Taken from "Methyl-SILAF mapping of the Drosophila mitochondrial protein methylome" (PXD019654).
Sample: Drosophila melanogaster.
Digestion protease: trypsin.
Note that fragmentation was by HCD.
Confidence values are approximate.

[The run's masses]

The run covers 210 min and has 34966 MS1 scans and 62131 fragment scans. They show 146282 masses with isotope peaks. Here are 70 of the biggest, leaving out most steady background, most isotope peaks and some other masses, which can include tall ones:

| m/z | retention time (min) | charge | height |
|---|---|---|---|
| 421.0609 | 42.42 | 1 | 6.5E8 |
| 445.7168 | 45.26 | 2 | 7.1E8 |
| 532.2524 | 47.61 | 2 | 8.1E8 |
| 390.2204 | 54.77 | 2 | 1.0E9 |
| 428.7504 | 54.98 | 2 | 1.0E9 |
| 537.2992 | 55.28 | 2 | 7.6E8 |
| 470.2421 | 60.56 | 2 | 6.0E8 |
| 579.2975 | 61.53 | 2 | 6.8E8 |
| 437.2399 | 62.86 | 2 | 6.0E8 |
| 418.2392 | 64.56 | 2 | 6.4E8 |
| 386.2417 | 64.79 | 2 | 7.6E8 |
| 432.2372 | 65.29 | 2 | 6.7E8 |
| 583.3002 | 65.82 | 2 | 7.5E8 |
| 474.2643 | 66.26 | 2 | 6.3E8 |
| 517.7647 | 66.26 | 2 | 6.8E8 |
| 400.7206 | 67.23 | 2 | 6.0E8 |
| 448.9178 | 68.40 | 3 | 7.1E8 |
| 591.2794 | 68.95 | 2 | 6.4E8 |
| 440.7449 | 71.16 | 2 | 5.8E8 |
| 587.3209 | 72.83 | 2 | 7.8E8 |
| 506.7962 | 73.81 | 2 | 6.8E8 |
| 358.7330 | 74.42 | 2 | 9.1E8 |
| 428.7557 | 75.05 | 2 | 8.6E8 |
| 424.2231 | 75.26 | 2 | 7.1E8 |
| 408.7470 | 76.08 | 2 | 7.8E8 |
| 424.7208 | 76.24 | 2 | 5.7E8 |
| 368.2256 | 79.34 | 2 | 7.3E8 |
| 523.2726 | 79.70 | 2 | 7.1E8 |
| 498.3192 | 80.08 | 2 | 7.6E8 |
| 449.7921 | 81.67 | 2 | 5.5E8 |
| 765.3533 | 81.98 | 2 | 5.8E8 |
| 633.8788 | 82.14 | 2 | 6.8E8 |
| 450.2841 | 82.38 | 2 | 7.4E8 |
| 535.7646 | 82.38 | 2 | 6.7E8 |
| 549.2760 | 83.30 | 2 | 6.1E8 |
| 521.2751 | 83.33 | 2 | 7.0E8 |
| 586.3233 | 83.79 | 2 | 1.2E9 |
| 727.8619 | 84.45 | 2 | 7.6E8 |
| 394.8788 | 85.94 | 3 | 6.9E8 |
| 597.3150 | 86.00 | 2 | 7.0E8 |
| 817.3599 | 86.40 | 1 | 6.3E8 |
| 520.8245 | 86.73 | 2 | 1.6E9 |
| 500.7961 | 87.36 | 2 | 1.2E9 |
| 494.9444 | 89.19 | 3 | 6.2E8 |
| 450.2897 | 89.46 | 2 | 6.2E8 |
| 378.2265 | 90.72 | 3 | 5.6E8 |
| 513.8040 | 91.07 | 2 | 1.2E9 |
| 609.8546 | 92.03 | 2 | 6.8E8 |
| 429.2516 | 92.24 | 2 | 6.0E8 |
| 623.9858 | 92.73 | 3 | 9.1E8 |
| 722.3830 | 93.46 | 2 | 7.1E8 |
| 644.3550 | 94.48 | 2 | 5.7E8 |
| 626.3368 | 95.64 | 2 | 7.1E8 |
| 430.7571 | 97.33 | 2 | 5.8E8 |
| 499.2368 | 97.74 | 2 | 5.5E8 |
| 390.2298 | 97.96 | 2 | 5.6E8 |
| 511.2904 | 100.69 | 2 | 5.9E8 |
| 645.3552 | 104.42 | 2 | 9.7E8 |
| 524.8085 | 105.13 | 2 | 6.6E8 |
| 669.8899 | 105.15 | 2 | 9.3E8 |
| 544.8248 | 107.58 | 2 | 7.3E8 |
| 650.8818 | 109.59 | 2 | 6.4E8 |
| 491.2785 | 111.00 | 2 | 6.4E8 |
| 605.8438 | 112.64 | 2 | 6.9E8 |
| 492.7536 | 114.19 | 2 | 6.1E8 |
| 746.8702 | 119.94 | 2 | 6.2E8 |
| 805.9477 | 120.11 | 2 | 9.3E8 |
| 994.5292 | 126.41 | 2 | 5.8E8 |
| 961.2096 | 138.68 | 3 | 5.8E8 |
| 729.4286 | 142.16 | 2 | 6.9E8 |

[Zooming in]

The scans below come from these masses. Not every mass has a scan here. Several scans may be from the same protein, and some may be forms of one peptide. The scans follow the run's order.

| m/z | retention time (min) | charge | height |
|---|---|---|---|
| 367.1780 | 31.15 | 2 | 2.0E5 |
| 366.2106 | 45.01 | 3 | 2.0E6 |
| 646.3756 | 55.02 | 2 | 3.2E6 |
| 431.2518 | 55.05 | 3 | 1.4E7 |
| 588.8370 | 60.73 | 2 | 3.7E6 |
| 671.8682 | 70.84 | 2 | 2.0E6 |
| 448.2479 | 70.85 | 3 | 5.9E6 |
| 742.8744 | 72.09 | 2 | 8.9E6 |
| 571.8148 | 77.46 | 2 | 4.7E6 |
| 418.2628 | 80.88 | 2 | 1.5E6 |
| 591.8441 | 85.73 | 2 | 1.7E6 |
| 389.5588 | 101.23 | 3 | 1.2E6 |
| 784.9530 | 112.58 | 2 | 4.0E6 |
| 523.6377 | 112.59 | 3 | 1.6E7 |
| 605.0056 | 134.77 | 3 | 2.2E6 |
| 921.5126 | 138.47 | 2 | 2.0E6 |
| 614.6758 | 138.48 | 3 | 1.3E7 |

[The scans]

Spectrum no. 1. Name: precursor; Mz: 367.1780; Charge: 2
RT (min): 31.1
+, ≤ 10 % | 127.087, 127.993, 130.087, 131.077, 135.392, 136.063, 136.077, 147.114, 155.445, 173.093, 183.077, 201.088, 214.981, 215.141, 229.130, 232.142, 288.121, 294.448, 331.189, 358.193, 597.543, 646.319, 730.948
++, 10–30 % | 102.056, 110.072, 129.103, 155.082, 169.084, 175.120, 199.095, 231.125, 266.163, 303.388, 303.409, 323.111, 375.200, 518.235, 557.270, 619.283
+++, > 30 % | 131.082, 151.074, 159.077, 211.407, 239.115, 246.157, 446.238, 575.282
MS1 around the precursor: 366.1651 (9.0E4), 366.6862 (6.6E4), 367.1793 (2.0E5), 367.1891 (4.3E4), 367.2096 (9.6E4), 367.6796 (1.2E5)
Peaks accounted for:
- 175.120: y1+
- 246.157: y2+
- 375.200: y3+
- 446.238: y4+
- 575.282: y5+
- 646.319: y6+
- 159.077: b2+
- 288.121: b3+
- 229.130: y2-NH3+
- 557.270: y5-H2O+
- 131.082: a2+
- 173.093: internal-AE-CO
- 183.077: internal-AE-H2O
- 201.088: internal-AE
- 102.056: imm(E)
Best match: SAEAEAR, 99%
Protein: ATP synthase F(0) complex subunit e, mitochondrial (ATPsynE, O77134)

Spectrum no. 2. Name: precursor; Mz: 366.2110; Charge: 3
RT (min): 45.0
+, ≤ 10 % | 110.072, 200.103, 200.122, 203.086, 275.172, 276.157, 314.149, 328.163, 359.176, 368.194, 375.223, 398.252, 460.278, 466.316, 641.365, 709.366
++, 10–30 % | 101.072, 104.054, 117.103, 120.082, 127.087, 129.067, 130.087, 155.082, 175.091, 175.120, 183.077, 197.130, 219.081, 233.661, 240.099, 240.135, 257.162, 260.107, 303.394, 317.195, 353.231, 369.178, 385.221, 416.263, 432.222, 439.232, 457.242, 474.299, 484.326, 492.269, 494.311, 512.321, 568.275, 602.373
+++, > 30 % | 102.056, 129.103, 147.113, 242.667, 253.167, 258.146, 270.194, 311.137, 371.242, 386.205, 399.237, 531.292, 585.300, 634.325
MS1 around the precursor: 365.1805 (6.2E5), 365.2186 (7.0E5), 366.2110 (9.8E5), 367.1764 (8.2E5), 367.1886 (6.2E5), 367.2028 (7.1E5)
Peaks accounted for: no ion series assigned
Best match: not identified

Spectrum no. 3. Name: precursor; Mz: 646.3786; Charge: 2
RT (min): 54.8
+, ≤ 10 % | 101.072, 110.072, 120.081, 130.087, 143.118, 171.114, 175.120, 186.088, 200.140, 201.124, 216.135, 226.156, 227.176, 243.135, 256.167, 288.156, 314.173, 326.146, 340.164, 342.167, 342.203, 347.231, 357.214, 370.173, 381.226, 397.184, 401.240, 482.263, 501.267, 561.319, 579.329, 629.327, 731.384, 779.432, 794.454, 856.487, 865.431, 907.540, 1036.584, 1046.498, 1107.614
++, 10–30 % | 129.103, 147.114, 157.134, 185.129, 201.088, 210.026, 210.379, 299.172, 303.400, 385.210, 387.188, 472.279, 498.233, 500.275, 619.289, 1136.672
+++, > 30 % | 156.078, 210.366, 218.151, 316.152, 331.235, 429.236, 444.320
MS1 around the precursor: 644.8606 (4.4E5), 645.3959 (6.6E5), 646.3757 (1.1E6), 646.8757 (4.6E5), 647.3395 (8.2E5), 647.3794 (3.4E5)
Peaks accounted for:
- 156.078: y1+
- 381.226: y3+
- 579.329: y5+
- 794.454: y7+
- 907.540: y8+
- 1036.584: y9+
- 1107.614: y10+
- 185.129: b2+
- 256.167: b3+
- 385.210: b4+
- 357.214: b7++
- 1136.672: b11+
- 561.319: y5-H2O+
- 157.134: a2+
- 110.072: imm(H)
Best match: ALAELSKPTPKH, 99%
Protein: ATP synthase F(0) complex subunit e, mitochondrial (ATPsynE, O77134)

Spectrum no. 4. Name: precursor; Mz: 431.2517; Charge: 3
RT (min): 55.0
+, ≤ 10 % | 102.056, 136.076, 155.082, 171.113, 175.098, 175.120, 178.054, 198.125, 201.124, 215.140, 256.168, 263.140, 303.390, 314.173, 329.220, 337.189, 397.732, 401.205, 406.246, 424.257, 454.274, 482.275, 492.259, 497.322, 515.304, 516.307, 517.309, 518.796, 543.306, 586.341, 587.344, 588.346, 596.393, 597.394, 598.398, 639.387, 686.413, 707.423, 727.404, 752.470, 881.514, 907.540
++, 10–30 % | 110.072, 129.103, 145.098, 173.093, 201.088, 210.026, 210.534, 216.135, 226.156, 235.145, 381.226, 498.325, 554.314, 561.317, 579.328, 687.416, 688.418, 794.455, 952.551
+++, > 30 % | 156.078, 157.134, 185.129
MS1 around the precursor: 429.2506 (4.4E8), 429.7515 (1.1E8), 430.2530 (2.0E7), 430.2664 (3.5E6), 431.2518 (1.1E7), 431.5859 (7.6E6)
Same neutral mass as scan 3, at another charge and at about the same time. Shared peaks include that scan's b2+, b3+, y1+, y3+, y5+, y7+ and y8+.
Peaks accounted for:
- 156.078: y1+
- 381.226: y3+
- 482.275: y4+
- 579.328: y5+
- 707.423: y6+
- 794.455: y7+
- 397.732: y7++
- 907.540: y8+
- 454.274: y8++
- 518.796: y9++
- 554.314: y10++
- 185.129: b2+
- 256.168: b3+
- 561.317: y5-H2O+
- 157.134: a2+
- 173.093: internal-AE-CO
- 198.125: internal-SK-H2O
- 201.088: internal-AE
- 201.124: internal-LS
- 216.135: internal-SK
- 226.156: internal-KP
- 314.173: internal-LAE
- 329.220: internal-LSK
- 401.205: internal-AELS
- 424.257: internal-KPTP
- 102.056: imm(E)
- 110.072: imm(H)
Best match: ALAELSKPTPKH, 99%
Protein: ATP synthase F(0) complex subunit e, mitochondrial (ATPsynE, O77134)

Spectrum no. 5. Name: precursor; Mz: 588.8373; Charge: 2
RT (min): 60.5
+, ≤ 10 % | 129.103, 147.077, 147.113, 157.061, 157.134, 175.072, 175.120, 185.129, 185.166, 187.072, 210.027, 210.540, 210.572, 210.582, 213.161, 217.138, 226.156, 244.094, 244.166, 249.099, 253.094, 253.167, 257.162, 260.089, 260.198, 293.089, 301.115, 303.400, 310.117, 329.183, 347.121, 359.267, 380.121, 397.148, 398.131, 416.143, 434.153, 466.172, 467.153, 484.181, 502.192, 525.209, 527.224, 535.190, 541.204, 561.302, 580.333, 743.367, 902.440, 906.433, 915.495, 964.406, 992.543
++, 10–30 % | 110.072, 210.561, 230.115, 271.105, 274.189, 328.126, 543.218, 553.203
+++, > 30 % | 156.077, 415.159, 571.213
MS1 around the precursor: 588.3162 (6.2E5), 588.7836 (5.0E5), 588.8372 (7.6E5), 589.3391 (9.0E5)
Peaks accounted for: no ion series assigned
Best match: unidentified

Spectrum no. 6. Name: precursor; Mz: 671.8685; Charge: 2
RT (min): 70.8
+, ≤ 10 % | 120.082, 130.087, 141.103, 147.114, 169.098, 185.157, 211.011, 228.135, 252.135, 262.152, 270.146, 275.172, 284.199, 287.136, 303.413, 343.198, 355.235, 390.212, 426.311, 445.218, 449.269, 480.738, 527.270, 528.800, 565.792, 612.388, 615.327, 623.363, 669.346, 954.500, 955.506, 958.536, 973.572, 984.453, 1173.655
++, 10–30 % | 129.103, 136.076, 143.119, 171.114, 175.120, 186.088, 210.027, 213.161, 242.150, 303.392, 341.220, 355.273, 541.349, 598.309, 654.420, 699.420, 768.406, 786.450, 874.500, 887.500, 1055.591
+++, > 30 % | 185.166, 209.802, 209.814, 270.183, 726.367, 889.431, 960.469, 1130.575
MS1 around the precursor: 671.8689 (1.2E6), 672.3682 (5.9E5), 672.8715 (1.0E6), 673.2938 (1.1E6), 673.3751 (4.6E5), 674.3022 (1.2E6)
Peaks accounted for:
- 175.120: y1+
- 262.152: y2+
- 390.212: y3+
- 527.270: y4+
- 598.309: y5+
- 669.346: y6+
- 726.367: y7+
- 889.431: y8+
- 445.218: y8++
- 960.469: y9+
- 480.738: y9++
- 1130.575: y11+
- 565.792: y11++
- 615.327: y12++
- 213.161: b2+
- 270.183: b3+
- 185.166: a2+
- 143.119: internal-GI-CO
- 171.114: internal-GI
- 242.150: internal-GIA
- 341.220: internal-VGIA
- 136.076: imm(Y)
Best match: LVGIAYGAAHQSR, 99%
Protein: ATP synthase F(0) complex subunit e, mitochondrial (ATPsynE, O77134)

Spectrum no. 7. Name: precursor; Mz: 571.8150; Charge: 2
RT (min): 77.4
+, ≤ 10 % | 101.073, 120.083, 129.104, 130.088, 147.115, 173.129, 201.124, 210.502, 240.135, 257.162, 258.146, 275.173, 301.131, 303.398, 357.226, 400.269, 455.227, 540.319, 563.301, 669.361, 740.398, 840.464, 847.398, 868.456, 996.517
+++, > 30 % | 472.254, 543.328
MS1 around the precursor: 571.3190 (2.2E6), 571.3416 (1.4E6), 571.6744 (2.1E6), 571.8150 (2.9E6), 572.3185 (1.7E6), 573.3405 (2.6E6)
Peaks accounted for:
- 147.115: y1+
- 275.173: y2+
- 540.319: b4+
- 669.361: b5+
- 740.398: b6+
- 868.456: b7+
- 996.517: b8+
- 129.104: y1-H2O+
- 130.088: y1-NH3+
- 257.162: y2-H2O+
- 258.146: y2-NH3+
- 840.464: a7+
- 563.301: precursor-NH3++
- 101.073: imm(Q)
Best match: [Formyl]-LREIEAQQK, 30%; or something else, 70%
Protein: ATP synthase F(0) complex subunit e, mitochondrial (ATPsynE, O77134), if the peptide is right

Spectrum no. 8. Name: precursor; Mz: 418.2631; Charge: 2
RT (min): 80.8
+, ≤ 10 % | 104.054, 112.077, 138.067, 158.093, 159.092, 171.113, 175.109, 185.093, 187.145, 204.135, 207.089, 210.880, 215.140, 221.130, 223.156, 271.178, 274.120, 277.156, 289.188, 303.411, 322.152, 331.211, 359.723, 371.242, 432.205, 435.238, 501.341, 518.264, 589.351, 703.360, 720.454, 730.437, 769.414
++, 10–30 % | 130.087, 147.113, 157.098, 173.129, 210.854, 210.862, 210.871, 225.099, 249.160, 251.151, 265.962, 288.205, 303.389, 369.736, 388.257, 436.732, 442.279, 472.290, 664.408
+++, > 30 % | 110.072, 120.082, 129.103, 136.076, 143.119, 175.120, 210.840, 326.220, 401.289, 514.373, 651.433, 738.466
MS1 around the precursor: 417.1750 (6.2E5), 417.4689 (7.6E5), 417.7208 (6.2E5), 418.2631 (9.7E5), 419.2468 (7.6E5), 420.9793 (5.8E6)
Peaks accounted for:
- 175.120: y1+
- 288.205: y2+
- 401.289: y3+
- 514.373: y4+
- 225.099: b2+
- 322.152: b3+
- 435.238: b4+
- 158.093: y1-NH3+
- 271.178: y2-NH3+
- 207.089: b2-H2O+
- 110.072: imm(H)
Best match: SHPIILR, 98%
Protein: Tyrosine-protein phosphatase Lar (Lar, P16621)

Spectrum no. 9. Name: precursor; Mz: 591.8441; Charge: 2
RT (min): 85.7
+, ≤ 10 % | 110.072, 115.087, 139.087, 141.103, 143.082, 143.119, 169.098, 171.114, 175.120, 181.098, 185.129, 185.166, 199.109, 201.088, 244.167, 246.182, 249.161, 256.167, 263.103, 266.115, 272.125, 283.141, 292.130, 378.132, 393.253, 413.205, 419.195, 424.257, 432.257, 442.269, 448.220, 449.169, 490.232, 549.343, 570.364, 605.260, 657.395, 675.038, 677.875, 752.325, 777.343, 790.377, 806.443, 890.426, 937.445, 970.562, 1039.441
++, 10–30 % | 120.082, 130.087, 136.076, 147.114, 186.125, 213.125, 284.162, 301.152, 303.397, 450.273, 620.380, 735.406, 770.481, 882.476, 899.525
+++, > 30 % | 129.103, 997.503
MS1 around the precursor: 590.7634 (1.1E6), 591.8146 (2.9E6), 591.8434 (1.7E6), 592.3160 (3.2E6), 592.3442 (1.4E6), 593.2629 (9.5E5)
Peaks accounted for:
- 147.114: y1+
- 244.167: y2+
- 442.269: y4+
- 570.364: y5+
- 657.395: y6+
- 770.481: y7+
- 899.525: y8+
- 970.562: y9+
- 213.125: b2+
- 284.162: b3+
- 413.205: b4+
- 129.103: y1-H2O+
- 130.087: y1-NH3+
- 424.257: y4-H2O+
- 185.129: a2+
- 256.167: a3+
Best match: [Formyl]-ALAELSKPTPK, 85%; or something else, 15%
Protein: ATP synthase F(0) complex subunit e, mitochondrial (ATPsynE, O77134)

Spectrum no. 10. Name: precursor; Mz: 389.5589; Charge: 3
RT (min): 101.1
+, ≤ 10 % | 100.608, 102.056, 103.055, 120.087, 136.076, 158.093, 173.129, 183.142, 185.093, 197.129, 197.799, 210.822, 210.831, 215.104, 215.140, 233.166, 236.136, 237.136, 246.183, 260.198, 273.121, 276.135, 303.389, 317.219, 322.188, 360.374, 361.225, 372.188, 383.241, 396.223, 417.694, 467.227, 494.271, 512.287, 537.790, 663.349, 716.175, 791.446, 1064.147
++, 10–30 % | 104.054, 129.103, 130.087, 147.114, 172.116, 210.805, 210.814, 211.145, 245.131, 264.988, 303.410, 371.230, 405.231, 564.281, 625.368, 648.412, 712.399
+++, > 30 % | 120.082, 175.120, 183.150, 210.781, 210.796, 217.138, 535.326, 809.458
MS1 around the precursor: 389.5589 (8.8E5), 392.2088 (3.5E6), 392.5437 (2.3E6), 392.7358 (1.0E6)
Peaks accounted for:
- 147.114: y1+
- 246.183: y2+
- 383.241: y3+
- 512.287: y4+
- 625.368: y5+
- 712.399: y6+
- 809.458: y7+
- 405.231: y7++
- 245.131: b2+
- 129.103: y1-H2O+
- 130.087: y1-NH3+
- 494.271: y4-H2O+
- 791.446: y7-H2O+
- 396.223: y7-H2O++
- 217.138: a2+
- 467.227: internal-SLEH
- 564.281: internal-PSLEH
- 663.349: internal-PSLEHV
- 102.056: imm(E)
- 120.082: imm(F)
Best match: FPLPSLEHVK, 99%
Protein: ATP synthase subunit C lysine N-methyltransferase (mat1, Q9VDC8)

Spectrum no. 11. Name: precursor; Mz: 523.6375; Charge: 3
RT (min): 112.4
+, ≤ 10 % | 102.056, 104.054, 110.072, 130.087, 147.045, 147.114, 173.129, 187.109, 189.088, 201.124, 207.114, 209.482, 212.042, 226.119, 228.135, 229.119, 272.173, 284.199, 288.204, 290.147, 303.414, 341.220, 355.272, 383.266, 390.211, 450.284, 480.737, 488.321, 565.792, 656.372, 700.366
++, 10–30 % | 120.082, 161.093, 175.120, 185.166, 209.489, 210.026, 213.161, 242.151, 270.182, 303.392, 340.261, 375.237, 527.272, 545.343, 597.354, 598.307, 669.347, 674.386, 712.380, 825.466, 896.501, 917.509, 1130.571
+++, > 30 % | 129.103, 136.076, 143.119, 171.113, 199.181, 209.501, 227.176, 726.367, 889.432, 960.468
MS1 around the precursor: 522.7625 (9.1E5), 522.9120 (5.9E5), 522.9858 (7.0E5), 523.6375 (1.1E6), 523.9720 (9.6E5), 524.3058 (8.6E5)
Compared with scan 6, the neutral mass is about 226.17 Da heavier. Recurring here: that scan's y5+, y6+, y7+, y8+, y9+, y9++, y11+ and y11++.
Peaks accounted for:
- 175.120: y1+
- 390.211: y3+
- 527.272: y4+
- 598.307: y5+
- 669.347: y6+
- 726.367: y7+
- 889.432: y8+
- 960.468: y9+
- 480.737: y9++
- 1130.571: y11+
- 565.792: y11++
- 227.176: b2+
- 340.261: b3+
- 199.181: a2+
- 143.119: internal-GI-CO
- 171.113: internal-GI
- 185.166: internal-LV-CO
- 213.161: internal-LV
- 242.151: internal-GIA
- 270.182: internal-LVG
- 341.220: internal-VGIA
- 383.266: internal-LLVG
- 110.072: imm(H)
- 136.076: imm(Y)
Best match: LLLVGIAYGAAHQSR, 99%
Protein: ATP synthase F(0) complex subunit e, mitochondrial (ATPsynE, O77134)

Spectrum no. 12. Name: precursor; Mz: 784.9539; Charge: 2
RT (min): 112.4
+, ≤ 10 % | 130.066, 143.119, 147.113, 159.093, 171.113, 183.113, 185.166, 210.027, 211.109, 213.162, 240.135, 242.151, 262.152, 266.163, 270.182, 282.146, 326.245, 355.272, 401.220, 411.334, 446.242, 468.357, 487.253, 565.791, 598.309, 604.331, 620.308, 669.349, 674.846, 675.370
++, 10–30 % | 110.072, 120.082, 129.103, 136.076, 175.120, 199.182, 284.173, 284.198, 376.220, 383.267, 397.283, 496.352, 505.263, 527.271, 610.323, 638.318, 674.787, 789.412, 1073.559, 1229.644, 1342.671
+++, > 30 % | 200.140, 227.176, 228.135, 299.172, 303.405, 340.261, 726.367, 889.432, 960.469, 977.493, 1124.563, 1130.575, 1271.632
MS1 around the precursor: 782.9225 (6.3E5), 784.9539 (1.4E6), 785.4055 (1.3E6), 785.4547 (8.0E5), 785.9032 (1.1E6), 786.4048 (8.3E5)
Same neutral mass as scan 11, at another charge and at about the same time. Recurring here: scan 11's y4+, y5+, y6+, y7+, y8+, y9+, y11+ and y11++.
Peaks accounted for:
- 175.120: y1+
- 262.152: y2+
- 527.271: y4+
- 598.309: y5+
- 669.349: y6+
- 726.367: y7+
- 889.432: y8+
- 960.469: y9+
- 1073.559: y10+
- 1130.575: y11+
- 565.791: y11++
- 1229.644: y12+
- 227.176: b2+
- 340.261: b3+
- 496.352: b5+
- 199.182: a2+
- 468.357: a5+
- 143.119: internal-GI-CO
- 171.113: internal-GI
- 185.166: internal-LV-CO
- 213.162: internal-LV
- 242.151: internal-GIA
- 270.182: internal-LVG
- 326.245: internal-LLV
- 383.267: internal-LLVG
- 110.072: imm(H)
- 136.076: imm(Y)
Best match: LLLVGIAYGAAHQSR, 99%
Protein: ATP synthase F(0) complex subunit e, mitochondrial (ATPsynE, O77134)

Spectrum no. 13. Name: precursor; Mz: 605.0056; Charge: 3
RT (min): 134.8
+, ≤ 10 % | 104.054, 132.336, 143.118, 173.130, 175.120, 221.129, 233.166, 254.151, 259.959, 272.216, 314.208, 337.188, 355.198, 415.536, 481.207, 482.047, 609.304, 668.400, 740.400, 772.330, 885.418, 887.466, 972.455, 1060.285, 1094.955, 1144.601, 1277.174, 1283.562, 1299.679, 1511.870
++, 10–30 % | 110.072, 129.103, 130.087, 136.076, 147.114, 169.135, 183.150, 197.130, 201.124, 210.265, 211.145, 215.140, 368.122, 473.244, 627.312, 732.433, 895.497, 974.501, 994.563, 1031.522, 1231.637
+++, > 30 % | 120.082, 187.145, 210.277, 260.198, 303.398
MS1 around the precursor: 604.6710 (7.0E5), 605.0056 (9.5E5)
Peaks accounted for:
- 147.114: y1+
- 260.198: y2+
- 627.312: y5+
- 740.400: y6+
- 887.466: y7+
- 974.501: y8+
- 1031.522: y9+
- 1144.601: y10+
- 1231.637: y11+
- 211.145: b2+
- 668.400: b7+
- 129.103: y1-H2O+
- 130.087: y1-NH3+
- 609.304: y5-H2O+
- 183.150: a2+
- 254.151: internal-PVG
- 314.208: internal-LSL
- 355.198: internal-PVGT
- 368.122: internal-HDD
- 481.207: internal-IHDD
- 110.072: imm(H)
- 120.082: imm(F)
Best match: LPVGTLSLGSFIHDDLK with an M+1 precursor, 99%
Protein: Gdap1, isoform A (Gdap1, Q9VRJ3)

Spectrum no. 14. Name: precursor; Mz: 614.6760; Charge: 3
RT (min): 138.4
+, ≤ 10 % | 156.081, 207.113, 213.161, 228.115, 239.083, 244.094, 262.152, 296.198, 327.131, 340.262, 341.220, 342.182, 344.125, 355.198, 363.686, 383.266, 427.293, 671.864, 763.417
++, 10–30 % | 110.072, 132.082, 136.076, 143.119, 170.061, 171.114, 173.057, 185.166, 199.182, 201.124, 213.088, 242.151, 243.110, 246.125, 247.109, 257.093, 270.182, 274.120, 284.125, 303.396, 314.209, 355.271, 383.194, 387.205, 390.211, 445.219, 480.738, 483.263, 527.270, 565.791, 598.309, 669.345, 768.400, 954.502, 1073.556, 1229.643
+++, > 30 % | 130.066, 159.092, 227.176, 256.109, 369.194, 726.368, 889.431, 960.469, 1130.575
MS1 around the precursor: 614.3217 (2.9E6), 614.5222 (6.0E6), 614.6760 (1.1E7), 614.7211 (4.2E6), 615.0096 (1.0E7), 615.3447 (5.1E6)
Compared with scan 12, this peptide measures about 273.11 Da heavier. Recurring here: that scan's y6+, y7+, y8+, y9+, y10+, y11+, y11++ and y12+.
Peaks accounted for:
- 262.152: y2+
- 390.211: y3+
- 527.270: y4+
- 598.309: y5+
- 669.345: y6+
- 726.368: y7+
- 363.686: y7++
- 889.431: y8+
- 445.219: y8++
- 960.469: y9+
- 480.738: y9++
- 1073.556: y10+
- 1130.575: y11+
- 565.791: y11++
- 1229.643: y12+
- 671.864: y13++
- 274.120: b2+
- 387.205: b3+
- 256.109: b2-H2O+
- 369.194: b3-H2O+
- 246.125: a2+
- 143.119: internal-GI-CO
- 171.114: internal-GI
- 185.166: internal-LV-CO
- 199.182: internal-LL-CO
- 201.124: internal-SL
- 213.161: internal-LV
- 227.176: internal-LL
- 242.151: internal-GIA
- 270.182: internal-LVG
- 296.198: internal-SLL-H2O
- 314.209: internal-SLL
- 340.262: internal-LLL
- 341.220: internal-VGIA
- 383.266: internal-LLVG
- 427.293: internal-SLLL
- 110.072: imm(H)
- 136.076: imm(Y)
- 159.092: imm(W)
Best match: WSLLLVGIAYGAAHQSR, 99%
Protein: ATP synthase F(0) complex subunit e, mitochondrial (ATPsynE, O77134)

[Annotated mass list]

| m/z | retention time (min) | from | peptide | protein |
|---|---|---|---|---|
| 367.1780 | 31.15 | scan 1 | SAEAEAR | ATPsynE |
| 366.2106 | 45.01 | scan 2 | no label | - |
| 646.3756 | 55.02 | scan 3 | ALAELSKPTPKH | ATPsynE |
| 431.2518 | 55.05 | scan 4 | ALAELSKPTPKH | ATPsynE |
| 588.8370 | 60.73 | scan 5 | no label | - |
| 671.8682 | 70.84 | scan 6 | LVGIAYGAAHQSR | ATPsynE |
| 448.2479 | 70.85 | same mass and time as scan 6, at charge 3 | LVGIAYGAAHQSR | ATPsynE |
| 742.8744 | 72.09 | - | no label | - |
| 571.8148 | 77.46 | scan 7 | [Formyl]-LREIEAQQK (only a guess) | ATPsynE, if the peptide is right |
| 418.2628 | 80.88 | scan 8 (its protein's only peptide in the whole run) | SHPIILR | Lar (rests on one peptide) |
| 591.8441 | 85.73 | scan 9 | [Formyl]-ALAELSKPTPK | ATPsynE |
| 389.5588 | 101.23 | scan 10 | FPLPSLEHVK | mat1 |
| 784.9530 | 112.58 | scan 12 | LLLVGIAYGAAHQSR | ATPsynE |
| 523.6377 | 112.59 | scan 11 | LLLVGIAYGAAHQSR | ATPsynE |
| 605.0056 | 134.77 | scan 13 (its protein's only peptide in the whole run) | LPVGTLSLGSFIHDDLK with an M+1 precursor | Gdap1 (rests on one peptide) |
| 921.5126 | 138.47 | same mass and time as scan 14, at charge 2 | WSLLLVGIAYGAAHQSR | ATPsynE |
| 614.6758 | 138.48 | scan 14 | WSLLLVGIAYGAAHQSR | ATPsynE |

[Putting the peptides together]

- Scans 1, 3, 4, 6, 9, 11, 12 and 14: 6 peptides of ATP synthase F(0) complex subunit e, mitochondrial (ATPsynE, O77134). These scans cover residues 17-33 and 63-81 of its 81 residues. Scan 7 may belong here too.